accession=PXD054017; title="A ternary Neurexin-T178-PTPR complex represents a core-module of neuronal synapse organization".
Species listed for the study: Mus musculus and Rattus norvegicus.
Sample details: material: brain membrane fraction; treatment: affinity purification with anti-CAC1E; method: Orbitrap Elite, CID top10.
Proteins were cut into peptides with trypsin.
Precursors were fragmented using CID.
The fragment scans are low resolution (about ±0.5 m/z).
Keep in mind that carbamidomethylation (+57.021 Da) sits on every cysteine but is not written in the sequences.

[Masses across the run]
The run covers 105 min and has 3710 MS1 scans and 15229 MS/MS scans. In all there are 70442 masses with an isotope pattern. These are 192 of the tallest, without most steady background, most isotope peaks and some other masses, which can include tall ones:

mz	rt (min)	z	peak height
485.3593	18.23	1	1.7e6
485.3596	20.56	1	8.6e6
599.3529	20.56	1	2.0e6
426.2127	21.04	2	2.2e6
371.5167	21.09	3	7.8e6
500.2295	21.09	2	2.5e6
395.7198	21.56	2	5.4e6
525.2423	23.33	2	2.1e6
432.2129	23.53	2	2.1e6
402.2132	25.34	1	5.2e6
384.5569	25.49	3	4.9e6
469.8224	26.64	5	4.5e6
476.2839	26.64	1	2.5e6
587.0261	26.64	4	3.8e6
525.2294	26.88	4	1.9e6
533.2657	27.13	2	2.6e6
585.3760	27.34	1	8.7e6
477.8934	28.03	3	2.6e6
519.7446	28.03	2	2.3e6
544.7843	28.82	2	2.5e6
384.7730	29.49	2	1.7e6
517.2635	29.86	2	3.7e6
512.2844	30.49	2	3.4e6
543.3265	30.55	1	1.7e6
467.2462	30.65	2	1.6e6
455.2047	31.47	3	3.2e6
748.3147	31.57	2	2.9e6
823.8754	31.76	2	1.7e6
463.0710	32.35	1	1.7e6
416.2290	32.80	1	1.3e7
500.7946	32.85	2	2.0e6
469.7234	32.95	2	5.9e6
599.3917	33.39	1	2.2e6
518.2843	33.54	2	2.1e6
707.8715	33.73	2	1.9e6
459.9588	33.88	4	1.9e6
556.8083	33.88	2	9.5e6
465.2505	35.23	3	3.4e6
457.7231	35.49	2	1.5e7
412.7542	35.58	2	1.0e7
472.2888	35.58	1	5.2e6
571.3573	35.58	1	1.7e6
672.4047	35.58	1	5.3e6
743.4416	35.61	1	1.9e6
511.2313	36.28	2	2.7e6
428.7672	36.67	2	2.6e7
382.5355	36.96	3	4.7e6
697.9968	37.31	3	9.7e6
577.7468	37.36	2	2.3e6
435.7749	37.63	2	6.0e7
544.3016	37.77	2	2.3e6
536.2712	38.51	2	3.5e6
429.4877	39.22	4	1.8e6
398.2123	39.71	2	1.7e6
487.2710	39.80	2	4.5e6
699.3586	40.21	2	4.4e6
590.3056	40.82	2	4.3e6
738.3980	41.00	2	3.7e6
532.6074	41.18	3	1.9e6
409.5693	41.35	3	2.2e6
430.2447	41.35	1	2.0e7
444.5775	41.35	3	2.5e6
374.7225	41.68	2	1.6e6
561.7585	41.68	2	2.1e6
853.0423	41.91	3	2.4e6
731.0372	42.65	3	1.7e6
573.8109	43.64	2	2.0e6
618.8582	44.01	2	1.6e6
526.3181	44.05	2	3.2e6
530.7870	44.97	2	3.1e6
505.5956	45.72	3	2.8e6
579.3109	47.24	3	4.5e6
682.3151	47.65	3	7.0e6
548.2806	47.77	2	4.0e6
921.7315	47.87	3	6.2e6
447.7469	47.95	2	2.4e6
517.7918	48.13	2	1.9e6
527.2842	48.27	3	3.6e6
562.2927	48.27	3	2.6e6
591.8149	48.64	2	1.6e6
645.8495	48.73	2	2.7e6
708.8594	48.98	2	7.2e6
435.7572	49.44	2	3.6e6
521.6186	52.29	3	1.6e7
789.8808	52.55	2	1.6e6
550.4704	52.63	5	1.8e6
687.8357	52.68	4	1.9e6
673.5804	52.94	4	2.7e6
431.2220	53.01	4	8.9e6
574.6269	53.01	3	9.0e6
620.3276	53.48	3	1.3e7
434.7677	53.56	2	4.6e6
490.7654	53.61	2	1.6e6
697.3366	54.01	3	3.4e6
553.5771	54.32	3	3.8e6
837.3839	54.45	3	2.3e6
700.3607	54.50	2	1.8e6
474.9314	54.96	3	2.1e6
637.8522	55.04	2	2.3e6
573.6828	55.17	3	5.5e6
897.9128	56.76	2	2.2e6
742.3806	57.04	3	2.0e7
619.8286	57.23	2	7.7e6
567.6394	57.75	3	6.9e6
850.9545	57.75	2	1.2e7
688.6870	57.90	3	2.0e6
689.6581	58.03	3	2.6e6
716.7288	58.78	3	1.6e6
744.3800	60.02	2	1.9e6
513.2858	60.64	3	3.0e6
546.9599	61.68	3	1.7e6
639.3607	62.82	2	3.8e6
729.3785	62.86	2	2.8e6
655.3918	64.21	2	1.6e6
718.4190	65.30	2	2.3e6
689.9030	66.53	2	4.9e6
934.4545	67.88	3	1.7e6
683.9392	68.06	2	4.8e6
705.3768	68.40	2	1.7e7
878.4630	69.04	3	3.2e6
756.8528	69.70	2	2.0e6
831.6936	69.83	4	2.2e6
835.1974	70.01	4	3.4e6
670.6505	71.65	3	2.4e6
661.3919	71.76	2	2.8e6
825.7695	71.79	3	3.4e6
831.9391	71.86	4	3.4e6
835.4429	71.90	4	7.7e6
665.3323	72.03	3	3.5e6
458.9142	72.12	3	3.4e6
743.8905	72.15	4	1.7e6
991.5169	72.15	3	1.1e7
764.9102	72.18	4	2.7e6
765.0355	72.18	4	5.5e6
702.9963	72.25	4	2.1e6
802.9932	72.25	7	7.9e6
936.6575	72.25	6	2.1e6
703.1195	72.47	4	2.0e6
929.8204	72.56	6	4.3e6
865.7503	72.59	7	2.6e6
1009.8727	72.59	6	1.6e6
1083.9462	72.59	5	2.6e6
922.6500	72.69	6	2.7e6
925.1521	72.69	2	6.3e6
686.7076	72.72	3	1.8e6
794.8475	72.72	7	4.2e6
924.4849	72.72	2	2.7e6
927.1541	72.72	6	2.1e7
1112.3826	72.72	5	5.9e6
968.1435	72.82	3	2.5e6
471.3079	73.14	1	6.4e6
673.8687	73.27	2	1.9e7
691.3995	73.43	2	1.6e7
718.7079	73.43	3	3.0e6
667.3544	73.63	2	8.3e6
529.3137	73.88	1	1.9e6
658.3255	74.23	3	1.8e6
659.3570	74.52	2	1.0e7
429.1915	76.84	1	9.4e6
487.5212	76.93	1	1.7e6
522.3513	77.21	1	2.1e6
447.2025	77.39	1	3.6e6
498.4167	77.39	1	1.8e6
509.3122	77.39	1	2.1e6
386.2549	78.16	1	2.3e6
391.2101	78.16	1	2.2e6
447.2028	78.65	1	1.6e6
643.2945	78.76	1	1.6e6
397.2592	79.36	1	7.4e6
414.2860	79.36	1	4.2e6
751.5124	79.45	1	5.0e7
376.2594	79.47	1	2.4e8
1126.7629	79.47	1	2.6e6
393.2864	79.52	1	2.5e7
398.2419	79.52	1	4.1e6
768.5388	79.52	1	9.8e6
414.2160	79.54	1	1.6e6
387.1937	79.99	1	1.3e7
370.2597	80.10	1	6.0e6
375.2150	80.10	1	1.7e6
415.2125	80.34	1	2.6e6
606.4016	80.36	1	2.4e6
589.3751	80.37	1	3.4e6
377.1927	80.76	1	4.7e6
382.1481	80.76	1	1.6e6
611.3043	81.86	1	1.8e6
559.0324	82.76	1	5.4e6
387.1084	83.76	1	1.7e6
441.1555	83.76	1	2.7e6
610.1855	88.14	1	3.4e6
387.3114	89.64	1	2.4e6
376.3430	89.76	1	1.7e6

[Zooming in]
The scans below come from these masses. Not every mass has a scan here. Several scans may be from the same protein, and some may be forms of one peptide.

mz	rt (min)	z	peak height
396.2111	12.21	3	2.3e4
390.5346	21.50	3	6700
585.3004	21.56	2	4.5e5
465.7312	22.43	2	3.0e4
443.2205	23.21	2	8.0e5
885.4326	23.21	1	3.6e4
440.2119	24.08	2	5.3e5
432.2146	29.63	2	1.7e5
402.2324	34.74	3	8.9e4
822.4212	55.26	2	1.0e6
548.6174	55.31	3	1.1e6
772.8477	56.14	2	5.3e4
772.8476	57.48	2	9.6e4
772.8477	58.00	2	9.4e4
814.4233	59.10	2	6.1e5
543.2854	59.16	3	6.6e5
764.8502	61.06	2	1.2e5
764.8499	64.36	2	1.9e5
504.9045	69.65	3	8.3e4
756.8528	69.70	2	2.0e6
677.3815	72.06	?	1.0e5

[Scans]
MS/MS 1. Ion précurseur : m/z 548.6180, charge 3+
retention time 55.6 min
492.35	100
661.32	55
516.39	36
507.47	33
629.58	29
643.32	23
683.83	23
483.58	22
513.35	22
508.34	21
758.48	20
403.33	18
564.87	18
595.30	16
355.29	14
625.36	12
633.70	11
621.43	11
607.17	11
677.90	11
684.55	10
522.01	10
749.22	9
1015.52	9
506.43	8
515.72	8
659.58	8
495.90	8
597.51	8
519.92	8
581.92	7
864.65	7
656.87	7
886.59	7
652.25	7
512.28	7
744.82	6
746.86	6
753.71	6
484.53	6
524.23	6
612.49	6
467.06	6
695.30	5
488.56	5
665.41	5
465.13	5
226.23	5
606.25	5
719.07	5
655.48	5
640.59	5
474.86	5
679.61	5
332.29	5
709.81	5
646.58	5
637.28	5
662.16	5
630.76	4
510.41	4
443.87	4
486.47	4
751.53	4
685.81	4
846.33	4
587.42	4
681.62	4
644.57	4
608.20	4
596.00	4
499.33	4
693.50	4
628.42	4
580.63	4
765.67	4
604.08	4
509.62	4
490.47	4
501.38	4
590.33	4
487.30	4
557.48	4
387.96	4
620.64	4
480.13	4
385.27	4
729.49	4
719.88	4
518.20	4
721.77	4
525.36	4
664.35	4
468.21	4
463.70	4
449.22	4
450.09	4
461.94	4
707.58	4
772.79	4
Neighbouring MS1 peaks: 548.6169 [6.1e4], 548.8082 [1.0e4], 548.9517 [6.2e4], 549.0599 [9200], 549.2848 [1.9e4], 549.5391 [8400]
Rank 1: M[Oxidation]EPSSLPQEIIANAK (99%)
Identified fragments: 332.29: y(3) | 403.33: y(4) | 483.58: y(9)-H2O²⁺ | 492.35: y(9)²⁺ | 516.39: y(5) | 564.87: b(10)²⁺ | 621.43: b(11)²⁺ | 629.58: y(6) | 630.76: y(6) isotope | 643.32: b(6)-H2O | 661.32: b(6) | 662.16: b(6) isotope | 684.55: y(13)²⁺ | 749.22: y(14)²⁺ | 758.48: y(7) or b(7) | 1015.52: b(9)

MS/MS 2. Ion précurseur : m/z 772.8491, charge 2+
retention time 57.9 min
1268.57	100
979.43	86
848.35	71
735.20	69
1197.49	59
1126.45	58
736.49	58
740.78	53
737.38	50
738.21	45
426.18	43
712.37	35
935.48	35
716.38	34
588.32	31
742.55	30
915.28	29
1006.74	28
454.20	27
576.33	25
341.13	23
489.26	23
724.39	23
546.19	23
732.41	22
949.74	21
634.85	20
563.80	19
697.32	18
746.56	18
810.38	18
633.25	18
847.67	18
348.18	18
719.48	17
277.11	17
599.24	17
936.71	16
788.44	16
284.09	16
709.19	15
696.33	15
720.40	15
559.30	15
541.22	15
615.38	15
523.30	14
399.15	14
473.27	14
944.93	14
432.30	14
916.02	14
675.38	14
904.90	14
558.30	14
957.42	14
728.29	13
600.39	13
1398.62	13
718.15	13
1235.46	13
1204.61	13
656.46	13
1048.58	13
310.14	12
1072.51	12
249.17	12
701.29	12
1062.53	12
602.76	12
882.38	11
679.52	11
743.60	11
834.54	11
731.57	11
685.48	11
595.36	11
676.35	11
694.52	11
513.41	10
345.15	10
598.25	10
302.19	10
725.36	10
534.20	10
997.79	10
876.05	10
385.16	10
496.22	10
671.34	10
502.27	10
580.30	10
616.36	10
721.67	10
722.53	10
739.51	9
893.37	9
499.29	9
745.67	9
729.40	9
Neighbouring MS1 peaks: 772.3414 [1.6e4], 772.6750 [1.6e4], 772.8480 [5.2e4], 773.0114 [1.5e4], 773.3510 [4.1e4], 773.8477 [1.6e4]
Rank 1: IYAAM[Oxidation]MIM[Oxidation]DYYK (95%)
Identified fragments: 249.17: a(2) | 277.11: b(2) | 310.14: y(2) | 348.18: b(3) | 473.27: y(3) | 563.80: y(8)²⁺ | 588.32: y(4) | 599.24: y(9)²⁺ | 634.85: y(10)²⁺ | 697.32: b(6) | 716.38: y(11)²⁺ | 735.20: y(5) | 810.38: b(7) | 848.35: y(6) | 957.42: b(8) | 979.43: y(7) | 1072.51: b(9) | 1126.45: y(8) | 1197.49: y(9) | 1235.46: b(10) | 1268.57: y(10) | 1398.62: b(11)

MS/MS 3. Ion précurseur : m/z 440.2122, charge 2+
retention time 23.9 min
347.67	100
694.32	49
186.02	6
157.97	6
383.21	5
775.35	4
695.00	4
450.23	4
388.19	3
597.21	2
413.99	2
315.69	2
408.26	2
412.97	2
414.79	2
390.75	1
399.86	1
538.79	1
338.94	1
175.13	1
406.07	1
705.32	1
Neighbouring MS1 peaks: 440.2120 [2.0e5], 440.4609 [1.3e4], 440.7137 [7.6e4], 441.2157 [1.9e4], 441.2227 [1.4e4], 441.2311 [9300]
Rank 1: NAPM[Oxidation]FQR (99%)
Identified fragments: 175.13: y(1) | 186.02: b(2) | 347.67: y(5)²⁺ | 383.21: y(6)²⁺ | 450.23: y(3) | 597.21: y(4) | 694.32: y(5) | 705.32: b(6)

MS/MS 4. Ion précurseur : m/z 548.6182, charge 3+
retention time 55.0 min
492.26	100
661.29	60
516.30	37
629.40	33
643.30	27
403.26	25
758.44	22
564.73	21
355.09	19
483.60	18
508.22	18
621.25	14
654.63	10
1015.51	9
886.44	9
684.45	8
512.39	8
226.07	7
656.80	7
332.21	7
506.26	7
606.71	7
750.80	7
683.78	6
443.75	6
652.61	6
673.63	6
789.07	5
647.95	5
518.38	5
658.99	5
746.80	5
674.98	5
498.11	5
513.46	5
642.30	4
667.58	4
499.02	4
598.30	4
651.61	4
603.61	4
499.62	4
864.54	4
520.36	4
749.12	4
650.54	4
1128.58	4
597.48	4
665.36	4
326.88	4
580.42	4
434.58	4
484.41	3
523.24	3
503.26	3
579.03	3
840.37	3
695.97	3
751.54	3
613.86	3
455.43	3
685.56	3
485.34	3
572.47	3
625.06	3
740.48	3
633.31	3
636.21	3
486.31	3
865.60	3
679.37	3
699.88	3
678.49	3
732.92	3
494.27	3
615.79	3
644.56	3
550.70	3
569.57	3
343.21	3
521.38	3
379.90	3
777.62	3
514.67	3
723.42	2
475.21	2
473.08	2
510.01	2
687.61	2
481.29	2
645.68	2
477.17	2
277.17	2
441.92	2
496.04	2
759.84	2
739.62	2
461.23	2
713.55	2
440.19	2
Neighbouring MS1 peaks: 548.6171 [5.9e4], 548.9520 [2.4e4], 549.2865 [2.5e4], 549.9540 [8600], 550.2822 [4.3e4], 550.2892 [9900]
The same precursor as scan 1. Shared peaks include that scan's b(10)²⁺, b(11)²⁺, y(3), y(4), y(5), y(6), y(9)²⁺ and y(13)²⁺.
Rank 1: M[Oxidation]EPSSLPQEIIANAK (99%)
Identified fragments: 277.17: b(2) | 332.21: y(3) | 403.26: y(4) | 461.23: b(4) | 483.60: y(9)-H2O²⁺ or y(9)-NH3²⁺ | 492.26: y(9)²⁺ | 508.22: b(9)²⁺ | 516.30: y(5) | 564.73: b(10)²⁺ | 621.25: b(11)²⁺ | 629.40: y(6) | 643.30: b(6)-H2O | 661.29: b(6) | 684.45: y(13)²⁺ | 758.44: y(7) or b(7) | 886.44: b(8) or y(8) | 1015.51: b(9) | 1128.58: b(10)

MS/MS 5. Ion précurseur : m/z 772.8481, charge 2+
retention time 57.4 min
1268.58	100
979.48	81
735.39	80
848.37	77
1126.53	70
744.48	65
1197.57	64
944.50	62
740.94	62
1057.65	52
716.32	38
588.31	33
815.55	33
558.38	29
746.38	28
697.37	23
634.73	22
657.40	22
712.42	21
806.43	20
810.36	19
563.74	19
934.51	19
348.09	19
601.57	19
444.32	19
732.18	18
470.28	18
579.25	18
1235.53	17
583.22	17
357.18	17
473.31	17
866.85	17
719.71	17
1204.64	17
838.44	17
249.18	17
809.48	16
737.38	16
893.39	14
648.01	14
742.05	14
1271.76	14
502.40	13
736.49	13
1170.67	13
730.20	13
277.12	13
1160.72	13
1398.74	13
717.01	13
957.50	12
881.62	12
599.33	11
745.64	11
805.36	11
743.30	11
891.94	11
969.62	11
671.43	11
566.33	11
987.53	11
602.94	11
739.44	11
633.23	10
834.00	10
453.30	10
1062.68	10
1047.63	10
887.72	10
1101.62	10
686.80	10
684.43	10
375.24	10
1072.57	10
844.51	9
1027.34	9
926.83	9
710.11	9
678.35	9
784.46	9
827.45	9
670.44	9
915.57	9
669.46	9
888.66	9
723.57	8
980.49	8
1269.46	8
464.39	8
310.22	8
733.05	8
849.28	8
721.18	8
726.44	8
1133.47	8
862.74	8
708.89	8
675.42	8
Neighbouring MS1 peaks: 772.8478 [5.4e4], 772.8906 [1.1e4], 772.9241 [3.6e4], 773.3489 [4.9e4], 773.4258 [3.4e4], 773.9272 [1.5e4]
The same precursor as scan 2. Recurring here: that scan's y(6), y(7), y(8), y(8)²⁺, y(9), y(9)²⁺, y(10) and y(11)²⁺.
Rank 1: IYAAM[Oxidation]MIM[Oxidation]DYYK (99%)
Identified fragments: 249.18: a(2) | 277.12: b(2) | 310.22: y(2) | 348.09: b(3) | 473.31: y(3) | 563.74: y(8)²⁺ | 566.33: b(5) | 588.31: y(4) | 599.33: y(9)²⁺ | 697.37: b(6) | 716.32: y(11)²⁺ | 735.39: y(5) | 736.49: y(5) isotope | 810.36: b(7) | 848.37: y(6) | 849.28: y(6) isotope | 957.50: b(8) | 979.48: y(7) | 980.49: y(7) isotope | 1072.57: b(9) | 1126.53: y(8) | 1197.57: y(9) | 1235.53: b(10) | 1268.58: y(10) | 1269.46: y(10) isotope

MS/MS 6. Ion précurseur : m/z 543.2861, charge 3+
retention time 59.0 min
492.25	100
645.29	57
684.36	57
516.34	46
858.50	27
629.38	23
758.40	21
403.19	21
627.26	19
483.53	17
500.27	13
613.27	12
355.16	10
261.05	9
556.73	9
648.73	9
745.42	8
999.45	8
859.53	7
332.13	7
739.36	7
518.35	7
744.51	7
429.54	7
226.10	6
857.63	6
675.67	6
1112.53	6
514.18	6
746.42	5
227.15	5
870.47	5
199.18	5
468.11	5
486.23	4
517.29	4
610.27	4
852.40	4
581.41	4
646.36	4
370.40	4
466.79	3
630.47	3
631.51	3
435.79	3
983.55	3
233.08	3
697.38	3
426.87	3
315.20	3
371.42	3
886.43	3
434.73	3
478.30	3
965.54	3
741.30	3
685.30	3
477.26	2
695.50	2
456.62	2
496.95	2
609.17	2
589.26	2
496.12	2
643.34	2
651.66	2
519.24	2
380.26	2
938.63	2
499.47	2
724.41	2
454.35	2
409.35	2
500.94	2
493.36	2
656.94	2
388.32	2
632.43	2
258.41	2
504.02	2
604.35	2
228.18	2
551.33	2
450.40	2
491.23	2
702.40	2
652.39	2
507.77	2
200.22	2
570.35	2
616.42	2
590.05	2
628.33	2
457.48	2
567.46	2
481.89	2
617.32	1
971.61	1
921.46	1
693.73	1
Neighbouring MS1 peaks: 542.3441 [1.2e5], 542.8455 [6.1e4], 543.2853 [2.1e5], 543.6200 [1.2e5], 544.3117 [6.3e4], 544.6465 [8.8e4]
Against scan 1, the neutral mass is about 16.00 Da lighter. The peaks in common include scan 1's y(3), y(4), y(5), y(6), y(9)²⁺ and y(13)²⁺. Shifted by that mass, divided by the ion's charge: that scan's b(6) to 645.29, b(9) to 999.45, b(10)²⁺ to 556.73, b(11)²⁺ to 613.27.
Rank 1: MEPSSLPQEIIANAK (99%)
Identified fragments: 233.08: a(2) | 261.05: b(2) | 332.13: y(3) | 403.19: y(4) | 483.53: y(9)-H2O²⁺ | 492.25: y(9)²⁺ | 500.27: b(9)²⁺ | 514.18: b(5)-H2O | 516.34: y(5) | 517.29: y(5) isotope | 556.73: b(10)²⁺ | 613.27: b(11)²⁺ | 627.26: b(6)-H2O | 628.33: b(6)-H2O isotope | 629.38: y(6) | 630.47: y(6) isotope | 645.29: b(6) | 646.36: b(6) isotope | 648.73: b(12)²⁺ | 684.36: y(13)²⁺ | 758.40: y(7) | 852.40: b(8)-H2O | 870.47: b(8) | 886.43: y(8) | 965.54: y(9)-H2O | 983.55: y(9) | 999.45: b(9) | 1112.53: b(10)

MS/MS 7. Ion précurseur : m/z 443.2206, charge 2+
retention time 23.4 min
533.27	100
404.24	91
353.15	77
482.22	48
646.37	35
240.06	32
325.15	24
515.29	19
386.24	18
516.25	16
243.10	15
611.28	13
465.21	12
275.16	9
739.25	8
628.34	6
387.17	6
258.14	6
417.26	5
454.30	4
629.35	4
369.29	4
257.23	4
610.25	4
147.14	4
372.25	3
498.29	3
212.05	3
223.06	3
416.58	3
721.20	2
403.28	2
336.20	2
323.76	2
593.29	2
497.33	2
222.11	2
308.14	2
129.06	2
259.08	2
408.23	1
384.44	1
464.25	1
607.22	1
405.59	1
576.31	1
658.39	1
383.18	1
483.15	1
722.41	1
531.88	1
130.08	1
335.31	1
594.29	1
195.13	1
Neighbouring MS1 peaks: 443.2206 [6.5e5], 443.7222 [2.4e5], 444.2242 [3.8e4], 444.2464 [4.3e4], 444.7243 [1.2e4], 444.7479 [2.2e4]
Rank 1: [Gln->pyro-Glu]-QQLEEQK (99%)
Identified fragments: 147.14: y(1) | 212.05: a(2) | 223.06: b(2)-NH3 | 240.06: b(2) | 257.23: y(2)-H2O | 275.16: y(2) | 323.76: y(5)²⁺ | 325.15: a(3) | 336.20: b(3)-NH3 | 353.15: b(3) | 386.24: y(3)-H2O | 404.24: y(3) | 454.30: a(4) | 465.21: b(4)-NH3 | 482.22: b(4) | 483.15: b(4) isotope | 515.29: y(4)-H2O | 533.27: y(4) | 593.29: b(5)-H2O | 611.28: b(5) | 628.34: y(5)-H2O | 646.37: y(5) | 739.25: b(6)

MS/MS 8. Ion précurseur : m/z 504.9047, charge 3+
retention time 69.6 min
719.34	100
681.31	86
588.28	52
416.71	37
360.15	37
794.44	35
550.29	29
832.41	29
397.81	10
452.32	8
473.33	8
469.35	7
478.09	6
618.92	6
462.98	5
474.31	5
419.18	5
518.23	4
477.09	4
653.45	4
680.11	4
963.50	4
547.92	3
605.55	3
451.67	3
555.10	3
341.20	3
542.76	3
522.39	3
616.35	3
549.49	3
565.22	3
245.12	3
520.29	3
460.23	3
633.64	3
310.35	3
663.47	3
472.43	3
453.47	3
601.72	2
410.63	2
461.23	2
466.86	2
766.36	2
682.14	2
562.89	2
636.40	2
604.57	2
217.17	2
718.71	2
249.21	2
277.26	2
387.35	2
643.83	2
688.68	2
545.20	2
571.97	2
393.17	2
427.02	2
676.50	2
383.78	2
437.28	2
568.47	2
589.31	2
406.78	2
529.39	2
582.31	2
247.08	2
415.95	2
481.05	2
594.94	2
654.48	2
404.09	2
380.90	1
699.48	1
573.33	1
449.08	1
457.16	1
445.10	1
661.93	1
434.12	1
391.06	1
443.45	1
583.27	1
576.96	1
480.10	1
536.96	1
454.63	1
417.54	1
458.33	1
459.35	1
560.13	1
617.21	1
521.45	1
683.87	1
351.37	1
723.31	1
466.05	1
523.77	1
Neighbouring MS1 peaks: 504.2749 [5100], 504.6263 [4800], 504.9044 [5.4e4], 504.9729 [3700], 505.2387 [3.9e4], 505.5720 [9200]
Against scan 5, this peptide measures about 31.99 Da lighter. Shared peaks include scan 5's y(3) and y(4). Shifted by that mass, divided by the ion's charge: that scan's y(8)²⁺ to 547.92.
Rank 1: IYAAMMIMDYYK (99%)
Identified fragments: 341.20: b(6)²⁺ | 360.15: y(5)²⁺ | 397.81: b(7)²⁺ | 416.71: y(6)²⁺ | 419.18: b(4) | 473.33: y(3) | 547.92: y(8)²⁺ | 550.29: b(5) | 588.28: y(4) | 589.31: y(4) isotope | 618.92: y(10)²⁺ | 681.31: b(6) | 682.14: b(6) isotope | 719.34: y(5) | 794.44: b(7) | 832.41: y(6) | 963.50: y(7)

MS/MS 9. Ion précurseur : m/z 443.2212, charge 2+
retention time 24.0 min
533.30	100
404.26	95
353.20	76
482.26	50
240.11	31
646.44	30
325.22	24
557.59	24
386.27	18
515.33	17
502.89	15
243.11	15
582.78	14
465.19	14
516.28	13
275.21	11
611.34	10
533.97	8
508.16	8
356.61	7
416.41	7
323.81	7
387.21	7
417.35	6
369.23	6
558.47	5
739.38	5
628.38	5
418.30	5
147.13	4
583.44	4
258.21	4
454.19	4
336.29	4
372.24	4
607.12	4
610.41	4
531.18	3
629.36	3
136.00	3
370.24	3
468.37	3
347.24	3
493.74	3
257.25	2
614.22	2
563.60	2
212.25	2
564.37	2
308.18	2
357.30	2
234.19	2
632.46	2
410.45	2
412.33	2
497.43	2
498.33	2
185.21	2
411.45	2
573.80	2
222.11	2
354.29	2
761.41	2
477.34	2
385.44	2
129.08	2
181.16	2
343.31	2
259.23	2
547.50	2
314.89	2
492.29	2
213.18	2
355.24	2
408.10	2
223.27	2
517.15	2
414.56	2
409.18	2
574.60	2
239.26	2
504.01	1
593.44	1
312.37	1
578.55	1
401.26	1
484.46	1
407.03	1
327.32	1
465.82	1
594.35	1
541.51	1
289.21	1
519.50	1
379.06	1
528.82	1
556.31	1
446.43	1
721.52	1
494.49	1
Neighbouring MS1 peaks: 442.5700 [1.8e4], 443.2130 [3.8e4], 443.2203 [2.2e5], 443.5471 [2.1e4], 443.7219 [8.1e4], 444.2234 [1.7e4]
The same precursor as scan 7. Recurring here: that scan's b(4), b(5), b(6), y(1), y(2), y(3), y(4) and y(5).
Rank 1: [Gln->pyro-Glu]-QQLEEQK (99%)
Identified fragments: 147.13: y(1) | 222.11: b(2)-H2O | 240.11: b(2) | 257.25: y(2)-H2O | 275.21: y(2) | 325.22: a(3) | 336.29: b(3)-NH3 | 353.20: b(3) | 354.29: b(3) isotope | 386.27: y(3)-H2O | 404.26: y(3) | 465.19: b(4)-NH3 | 482.26: b(4) | 515.33: y(4)-H2O | 533.30: y(4) | 611.34: b(5) | 628.38: y(5)-H2O | 646.44: y(5) | 739.38: b(6)

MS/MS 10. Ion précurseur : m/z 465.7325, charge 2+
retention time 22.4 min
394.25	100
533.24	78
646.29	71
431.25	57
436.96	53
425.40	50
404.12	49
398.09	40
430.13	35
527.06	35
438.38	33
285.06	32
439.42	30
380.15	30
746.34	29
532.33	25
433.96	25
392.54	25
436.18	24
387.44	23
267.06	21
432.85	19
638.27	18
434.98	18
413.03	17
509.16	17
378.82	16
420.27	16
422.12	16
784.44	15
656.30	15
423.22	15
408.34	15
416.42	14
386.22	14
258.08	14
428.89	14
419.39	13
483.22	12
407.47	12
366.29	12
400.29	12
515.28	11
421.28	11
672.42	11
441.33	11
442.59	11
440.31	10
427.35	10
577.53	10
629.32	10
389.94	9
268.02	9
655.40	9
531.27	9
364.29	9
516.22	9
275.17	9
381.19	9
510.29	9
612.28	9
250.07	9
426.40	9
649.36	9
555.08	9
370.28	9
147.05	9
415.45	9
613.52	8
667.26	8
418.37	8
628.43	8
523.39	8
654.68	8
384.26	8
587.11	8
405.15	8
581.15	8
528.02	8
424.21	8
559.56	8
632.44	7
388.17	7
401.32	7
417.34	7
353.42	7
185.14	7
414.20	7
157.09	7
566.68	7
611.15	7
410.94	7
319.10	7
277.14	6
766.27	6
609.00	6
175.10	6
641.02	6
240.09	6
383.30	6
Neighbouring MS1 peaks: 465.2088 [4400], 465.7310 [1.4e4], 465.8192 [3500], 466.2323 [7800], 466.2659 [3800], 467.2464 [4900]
Relative to scan 9, this peptide measures about 45.02 Da heavier. Recurring here: that scan's y(1), y(2), y(3), y(4) and y(5). Shifted by that mass: scan 9's b(2) to 285.06, b(3) to 398.09, b(4) to 527.06, b(5) to 656.30.
Rank 1: [Formyl]-QQLEEQK (85%)
Identified fragments: 147.05: y(1) | 157.09: b(1) | 258.08: y(2)-NH3 or y(4)-H2O²⁺ | 267.06: b(2)-H2O | 275.17: y(2) | 285.06: b(2) | 380.15: b(3)-H2O | 398.09: b(3) | 404.12: y(3) | 405.15: y(3) isotope | 509.16: b(4)-H2O | 527.06: b(4) | 528.02: b(4) isotope | 533.24: y(4) | 646.29: y(5) | 656.30: b(5) | 766.27: b(6)-H2O

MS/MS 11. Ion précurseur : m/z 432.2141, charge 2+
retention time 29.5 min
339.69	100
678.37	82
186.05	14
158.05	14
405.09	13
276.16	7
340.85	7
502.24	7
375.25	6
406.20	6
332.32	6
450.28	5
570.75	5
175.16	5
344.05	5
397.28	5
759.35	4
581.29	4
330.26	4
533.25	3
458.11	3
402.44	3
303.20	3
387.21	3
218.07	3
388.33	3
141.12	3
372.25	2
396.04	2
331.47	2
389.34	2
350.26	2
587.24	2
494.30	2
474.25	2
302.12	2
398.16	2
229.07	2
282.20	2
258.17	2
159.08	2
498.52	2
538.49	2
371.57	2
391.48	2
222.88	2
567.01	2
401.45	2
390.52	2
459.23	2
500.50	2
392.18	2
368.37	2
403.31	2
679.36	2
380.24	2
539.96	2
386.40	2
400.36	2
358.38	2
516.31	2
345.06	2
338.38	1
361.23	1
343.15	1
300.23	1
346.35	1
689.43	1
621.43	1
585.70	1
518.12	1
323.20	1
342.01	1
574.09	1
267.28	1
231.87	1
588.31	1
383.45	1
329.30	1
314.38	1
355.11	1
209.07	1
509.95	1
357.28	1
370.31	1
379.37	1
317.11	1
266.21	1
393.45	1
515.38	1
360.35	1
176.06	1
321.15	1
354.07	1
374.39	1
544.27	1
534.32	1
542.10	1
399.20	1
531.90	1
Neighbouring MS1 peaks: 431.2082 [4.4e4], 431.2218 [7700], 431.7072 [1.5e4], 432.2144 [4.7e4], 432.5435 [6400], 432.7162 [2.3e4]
Relative to scan 3, this peptide measures about 16.00 Da lighter. The peaks in common include that scan's b(2), y(1) and y(3). Moved by the same mass, divided by the ion's charge: scan 3's y(4) to 581.29, y(5) to 678.37, y(5)²⁺ to 339.69, y(6)²⁺ to 375.25.
Rank 1: NAPMFQR (99%)
Identified fragments: 158.05: a(2) or y(1)-NH3 | 175.16: y(1) | 186.05: b(2) | 303.20: y(2) | 339.69: y(5)²⁺ | 375.25: y(6)²⁺ | 450.28: y(3) | 533.25: a(5) | 581.29: y(4) | 678.37: y(5) | 679.36: y(5) isotope

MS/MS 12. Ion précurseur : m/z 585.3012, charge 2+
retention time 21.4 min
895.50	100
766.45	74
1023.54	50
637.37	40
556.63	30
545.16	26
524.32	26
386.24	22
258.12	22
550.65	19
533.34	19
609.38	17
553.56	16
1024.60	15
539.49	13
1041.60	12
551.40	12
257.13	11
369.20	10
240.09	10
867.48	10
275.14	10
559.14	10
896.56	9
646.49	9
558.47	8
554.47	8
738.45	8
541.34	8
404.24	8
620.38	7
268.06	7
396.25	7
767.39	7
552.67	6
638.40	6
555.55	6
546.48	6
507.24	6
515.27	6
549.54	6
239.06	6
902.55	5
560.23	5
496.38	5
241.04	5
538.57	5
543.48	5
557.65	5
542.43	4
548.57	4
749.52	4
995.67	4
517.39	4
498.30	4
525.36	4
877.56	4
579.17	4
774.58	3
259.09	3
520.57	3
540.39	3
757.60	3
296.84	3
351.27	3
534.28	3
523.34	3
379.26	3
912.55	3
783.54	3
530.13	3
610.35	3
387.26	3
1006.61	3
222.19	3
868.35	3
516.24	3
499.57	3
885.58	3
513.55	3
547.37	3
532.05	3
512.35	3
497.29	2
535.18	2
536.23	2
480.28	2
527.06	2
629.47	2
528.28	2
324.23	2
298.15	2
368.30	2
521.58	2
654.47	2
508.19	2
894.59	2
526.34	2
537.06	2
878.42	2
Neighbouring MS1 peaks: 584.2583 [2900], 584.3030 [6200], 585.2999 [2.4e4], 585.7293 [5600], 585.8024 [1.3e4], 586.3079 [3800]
Compared with scan 9, the neutral mass is about 284.16 Da heavier. The peaks in common include that scan's y(2), y(3), y(4) and y(5). Moved by the same mass: that scan's b(2) to 524.32 (b(4) here), b(3) to 637.37 (b(5) here), b(4) to 766.45 (b(6) here), b(5) to 895.50 (b(7) here), b(6) to 1023.54 (b(8) here).
Rank 1: [Gln->pyro-Glu]-QRQQLEEQK (99%)
Identified fragments: 240.09: a(2) | 257.13: y(2)-H2O | 258.12: y(2)-NH3 or y(4)-H2O²⁺ | 275.14: y(2) | 368.30: a(3) | 379.26: b(3)-NH3 | 386.24: y(3)-H2O | 396.25: b(3) | 404.24: y(3) | 507.24: b(4)-NH3 | 508.19: b(4)-NH3 isotope | 515.27: y(4)-H2O | 524.32: b(4) | 525.36: b(4) isotope | 533.34: y(4) | 534.28: y(4) isotope | 609.38: a(5) | 620.38: b(5)-NH3 | 637.37: b(5) | 638.40: b(5) isotope | 646.49: y(5) | 766.45: b(6) | 767.39: b(6) isotope | 867.48: a(7) | 877.56: b(7)-H2O | 895.50: b(7) | 896.56: b(7) isotope | 902.55: y(7) | 1006.61: b(8)-NH3 | 1023.54: b(8) | 1024.60: b(8) isotope | 1041.60: y(8)-NH3

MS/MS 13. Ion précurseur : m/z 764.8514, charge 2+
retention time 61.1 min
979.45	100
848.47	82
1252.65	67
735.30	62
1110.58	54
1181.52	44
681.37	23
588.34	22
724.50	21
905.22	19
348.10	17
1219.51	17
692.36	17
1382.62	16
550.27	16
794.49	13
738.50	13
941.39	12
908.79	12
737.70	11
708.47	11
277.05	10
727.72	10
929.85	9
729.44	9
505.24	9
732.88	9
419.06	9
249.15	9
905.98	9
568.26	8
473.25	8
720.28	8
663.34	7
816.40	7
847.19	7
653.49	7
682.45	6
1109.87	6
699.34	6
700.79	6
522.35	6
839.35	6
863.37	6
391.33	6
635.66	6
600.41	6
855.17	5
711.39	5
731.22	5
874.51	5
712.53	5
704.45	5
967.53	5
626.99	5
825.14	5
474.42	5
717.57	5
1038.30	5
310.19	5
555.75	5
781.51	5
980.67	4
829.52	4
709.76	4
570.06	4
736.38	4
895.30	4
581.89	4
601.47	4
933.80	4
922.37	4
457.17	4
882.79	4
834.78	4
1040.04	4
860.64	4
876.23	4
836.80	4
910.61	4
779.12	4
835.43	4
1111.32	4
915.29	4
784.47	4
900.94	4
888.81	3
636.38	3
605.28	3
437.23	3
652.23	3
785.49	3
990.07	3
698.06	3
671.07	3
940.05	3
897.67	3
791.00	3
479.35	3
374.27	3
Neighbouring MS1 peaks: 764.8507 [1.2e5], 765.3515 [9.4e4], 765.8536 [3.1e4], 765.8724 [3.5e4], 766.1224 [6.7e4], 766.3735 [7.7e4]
Compared with scan 5, this peptide measures about 15.99 Da lighter. Recurring here: that scan's b(2), b(3), y(2), y(3), y(4), y(5), y(6) and y(7). Shifted by that mass: scan 5's b(5) to 550.27, b(6) to 681.37, b(7) to 794.49, b(8) to 941.39, b(10) to 1219.51.
Rank 1: IYAAMMIM[Oxidation]DYYK (99%)
Identified fragments: 249.15: a(2) | 277.05: b(2) | 310.19: y(2) | 348.10: b(3) | 391.33: a(4) | 473.25: y(3) | 522.35: a(5) | 550.27: b(5) | 555.75: y(8)²⁺ | 588.34: y(4) | 663.34: b(6)-H2O | 681.37: b(6) | 682.45: b(6) isotope | 708.47: y(11)²⁺ | 735.30: y(5) | 736.38: y(5) isotope | 794.49: b(7) | 848.47: y(6) | 941.39: b(8) | 979.45: y(7) | 1110.58: y(8) | 1181.52: y(9) | 1219.51: b(10) | 1252.65: y(10) | 1382.62: b(11)

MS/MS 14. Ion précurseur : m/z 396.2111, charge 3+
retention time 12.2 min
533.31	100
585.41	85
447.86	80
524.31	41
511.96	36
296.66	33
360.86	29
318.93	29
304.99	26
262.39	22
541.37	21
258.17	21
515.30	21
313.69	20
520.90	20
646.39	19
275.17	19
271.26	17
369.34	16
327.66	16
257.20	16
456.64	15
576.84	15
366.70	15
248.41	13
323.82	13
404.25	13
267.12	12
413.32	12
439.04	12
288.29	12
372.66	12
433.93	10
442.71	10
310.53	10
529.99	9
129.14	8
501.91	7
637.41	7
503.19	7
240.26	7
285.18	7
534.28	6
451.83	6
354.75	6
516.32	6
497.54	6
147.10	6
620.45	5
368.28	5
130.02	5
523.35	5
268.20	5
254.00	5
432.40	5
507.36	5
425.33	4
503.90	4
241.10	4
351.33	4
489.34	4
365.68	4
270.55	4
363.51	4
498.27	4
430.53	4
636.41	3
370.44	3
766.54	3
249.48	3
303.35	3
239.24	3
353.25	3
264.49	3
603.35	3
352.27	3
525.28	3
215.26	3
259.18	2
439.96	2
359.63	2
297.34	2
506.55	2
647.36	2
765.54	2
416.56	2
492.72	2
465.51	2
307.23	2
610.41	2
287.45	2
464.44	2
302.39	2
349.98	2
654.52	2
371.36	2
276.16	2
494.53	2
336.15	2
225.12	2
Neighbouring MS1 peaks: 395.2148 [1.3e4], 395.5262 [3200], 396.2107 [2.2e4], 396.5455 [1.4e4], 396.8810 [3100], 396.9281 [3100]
Compared with scan 12, the neutral mass is about 17.02 Da heavier. Recurring here: scan 12's y(2), y(3), y(4) and y(5). Moved by the same mass: scan 12's b(3) to 413.32, b(4) to 541.37.
Rank 1: QRQQLEEQK (99%)
Identified fragments: 147.10: y(1) | 257.20: a(2) or y(2)-H2O | 258.17: y(2)-NH3 or y(4)-H2O²⁺ | 262.39: b(4)-H2O²⁺ | 267.12: y(4)²⁺ or b(2)-H2O | 271.26: b(4)²⁺ | 275.17: y(2) | 285.18: b(2) | 318.93: b(5)-H2O²⁺ | 323.82: y(5)²⁺ | 327.66: b(5)²⁺ | 404.25: y(3) | 413.32: b(3) | 447.86: b(7)-H2O²⁺ | 456.64: b(7)²⁺ | 511.96: b(8)-H2O²⁺ | 520.90: b(8)²⁺ or y(8)-H2O²⁺ | 529.99: y(8)²⁺ | 533.31: y(4) | 534.28: y(4) isotope | 541.37: b(4) | 646.39: y(5) | 647.36: y(5) isotope

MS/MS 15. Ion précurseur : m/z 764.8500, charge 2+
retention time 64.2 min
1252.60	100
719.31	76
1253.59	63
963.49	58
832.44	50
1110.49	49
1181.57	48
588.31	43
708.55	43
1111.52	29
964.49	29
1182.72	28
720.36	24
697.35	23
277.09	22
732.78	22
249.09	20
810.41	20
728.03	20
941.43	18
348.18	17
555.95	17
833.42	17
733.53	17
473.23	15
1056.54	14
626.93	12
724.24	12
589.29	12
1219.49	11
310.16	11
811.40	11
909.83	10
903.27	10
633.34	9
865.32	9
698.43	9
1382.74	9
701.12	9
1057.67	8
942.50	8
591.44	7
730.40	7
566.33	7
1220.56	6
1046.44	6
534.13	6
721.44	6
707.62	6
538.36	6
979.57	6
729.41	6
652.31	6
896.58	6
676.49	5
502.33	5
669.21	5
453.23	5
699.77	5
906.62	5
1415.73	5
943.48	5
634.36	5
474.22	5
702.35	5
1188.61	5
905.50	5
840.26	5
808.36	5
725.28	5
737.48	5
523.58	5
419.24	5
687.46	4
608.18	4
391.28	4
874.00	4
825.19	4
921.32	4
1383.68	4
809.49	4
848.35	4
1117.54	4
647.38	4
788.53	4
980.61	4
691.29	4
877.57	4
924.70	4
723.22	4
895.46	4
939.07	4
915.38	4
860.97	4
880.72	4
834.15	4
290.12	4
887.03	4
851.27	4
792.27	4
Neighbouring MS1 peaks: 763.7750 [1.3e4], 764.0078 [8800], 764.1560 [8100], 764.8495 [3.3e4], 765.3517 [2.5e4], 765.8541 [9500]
The same precursor as scan 13, but 3 min later. A modification may sit on another residue here, which would move the fragments between the two sites. Shared peaks include scan 13's y(2), y(3), y(4), y(8), y(8)²⁺, y(9), y(10) and y(11)²⁺.
Rank 1: IYAAM[Oxidation]MIMDYYK (98%)
Identified fragments: 249.09: a(2) | 277.09: b(2) | 310.16: y(2) | 348.18: b(3) | 391.28: a(4) | 419.24: b(4) | 473.23: y(3) | 474.22: y(3) isotope | 538.36: a(5) | 555.95: y(8)²⁺ | 566.33: b(5) | 588.31: y(4) | 589.29: y(4) isotope | 626.93: y(10)²⁺ | 697.35: b(6) | 698.43: b(6) isotope | 708.55: y(11)²⁺ | 719.31: y(5) | 720.36: y(5) isotope | 810.41: b(7) | 811.40: b(7) isotope | 832.44: y(6) | 833.42: y(6) isotope | 941.43: b(8) | 942.50: b(8) isotope | 963.49: y(7) | 964.49: y(7) isotope | 1056.54: b(9) | 1057.67: b(9) isotope | 1110.49: y(8) | 1111.52: y(8) isotope | 1181.57: y(9) | 1182.72: y(9) isotope | 1219.49: b(10) | 1220.56: b(10) isotope | 1252.60: y(10) | 1253.59: y(10) isotope | 1382.74: b(11) | 1383.68: b(11) isotope | 1415.73: y(11)

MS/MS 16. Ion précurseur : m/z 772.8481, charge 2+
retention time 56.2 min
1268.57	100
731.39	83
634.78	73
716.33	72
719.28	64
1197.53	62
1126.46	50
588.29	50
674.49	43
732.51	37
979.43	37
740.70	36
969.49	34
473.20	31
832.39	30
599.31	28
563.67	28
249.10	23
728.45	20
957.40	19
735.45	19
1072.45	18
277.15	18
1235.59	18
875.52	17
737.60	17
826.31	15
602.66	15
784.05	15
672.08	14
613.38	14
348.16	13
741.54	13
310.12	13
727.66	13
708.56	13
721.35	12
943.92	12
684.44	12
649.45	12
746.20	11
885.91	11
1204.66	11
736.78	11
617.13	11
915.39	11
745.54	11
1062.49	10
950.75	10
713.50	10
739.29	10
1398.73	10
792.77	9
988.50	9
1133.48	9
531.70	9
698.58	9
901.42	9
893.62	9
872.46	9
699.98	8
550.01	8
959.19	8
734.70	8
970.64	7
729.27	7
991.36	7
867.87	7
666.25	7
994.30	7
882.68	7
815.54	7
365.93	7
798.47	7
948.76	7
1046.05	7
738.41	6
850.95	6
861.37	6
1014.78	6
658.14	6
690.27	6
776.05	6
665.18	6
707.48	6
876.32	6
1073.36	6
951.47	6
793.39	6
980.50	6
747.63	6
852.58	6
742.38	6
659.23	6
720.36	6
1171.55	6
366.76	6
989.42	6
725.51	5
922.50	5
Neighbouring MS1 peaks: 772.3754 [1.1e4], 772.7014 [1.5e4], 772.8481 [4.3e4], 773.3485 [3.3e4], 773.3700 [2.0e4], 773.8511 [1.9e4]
The same precursor as scan 5. A modification may sit on another residue here, which would move the fragments between the two sites. Shared peaks include that scan's y(4), y(7), y(8), y(8)²⁺, y(9), y(9)²⁺, y(10) and y(11)²⁺.
Rank 1: IYAAM[Oxidation]M[Oxidation]IMDYYK (99%)
Identified fragments: 249.10: a(2) | 277.15: b(2) | 310.12: y(2) | 348.16: b(3) | 473.20: y(3) | 563.67: y(8)²⁺ | 588.29: y(4) | 599.31: y(9)²⁺ | 634.78: y(10)²⁺ | 716.33: y(11)²⁺ | 719.28: y(5) | 720.36: y(5) isotope | 798.47: a(7) | 826.31: b(7) | 832.39: y(6) | 957.40: b(8) | 979.43: y(7) | 980.50: y(7) isotope | 1072.45: b(9) | 1073.36: b(9) isotope | 1126.46: y(8) | 1197.53: y(9) | 1235.59: b(10) | 1268.57: y(10) | 1398.73: b(11)

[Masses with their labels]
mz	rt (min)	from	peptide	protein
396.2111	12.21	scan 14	QRQQLEEQK	Cacna1e
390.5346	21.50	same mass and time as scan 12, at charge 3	[Gln->pyro-Glu]-QRQQLEEQK	Cacna1e
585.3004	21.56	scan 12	[Gln->pyro-Glu]-QRQQLEEQK	Cacna1e
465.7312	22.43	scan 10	[Formyl]-QQLEEQK	Cacna1e (or a close relative)
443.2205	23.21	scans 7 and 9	[Gln->pyro-Glu]-QQLEEQK	Cacna1e (or a close relative)
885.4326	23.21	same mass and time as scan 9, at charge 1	[Gln->pyro-Glu]-QQLEEQK	Cacna1e (or a close relative)
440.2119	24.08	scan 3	NAPM[Oxidation]FQR	Cacna1e
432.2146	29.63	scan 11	NAPMFQR	Cacna1e
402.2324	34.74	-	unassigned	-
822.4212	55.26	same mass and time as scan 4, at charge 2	M[Oxidation]EPSSLPQEIIANAK	Cacna1e
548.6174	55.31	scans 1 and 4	M[Oxidation]EPSSLPQEIIANAK	Cacna1e
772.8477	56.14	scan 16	IYAAM[Oxidation]M[Oxidation]IMDYYK	Cacna1e
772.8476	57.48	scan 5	IYAAM[Oxidation]MIM[Oxidation]DYYK	Cacna1e
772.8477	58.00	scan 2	IYAAM[Oxidation]MIM[Oxidation]DYYK	Cacna1e
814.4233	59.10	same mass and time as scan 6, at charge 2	MEPSSLPQEIIANAK	Cacna1e
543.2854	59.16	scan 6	MEPSSLPQEIIANAK	Cacna1e
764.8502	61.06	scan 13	IYAAMMIM[Oxidation]DYYK	Cacna1e
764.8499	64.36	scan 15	IYAAM[Oxidation]MIMDYYK	Cacna1e
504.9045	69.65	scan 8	IYAAMMIMDYYK	Cacna1e
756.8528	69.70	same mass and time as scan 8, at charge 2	IYAAMMIMDYYK	Cacna1e
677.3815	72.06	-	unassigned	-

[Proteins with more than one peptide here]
- Scans 1, 2, 3, 4, 5, 6, 7, 8, 9, 10, 11, 12, 13, 14, 15 and 16: 5 peptides of Voltage-dependent R-type calcium channel subunit alpha-1E (Cacna1e, Q61290, Mus musculus). These scans cover residues 1871-1882 and 1889-1919 of its 2272 residues. 1 of the peptides could also come from a close relative.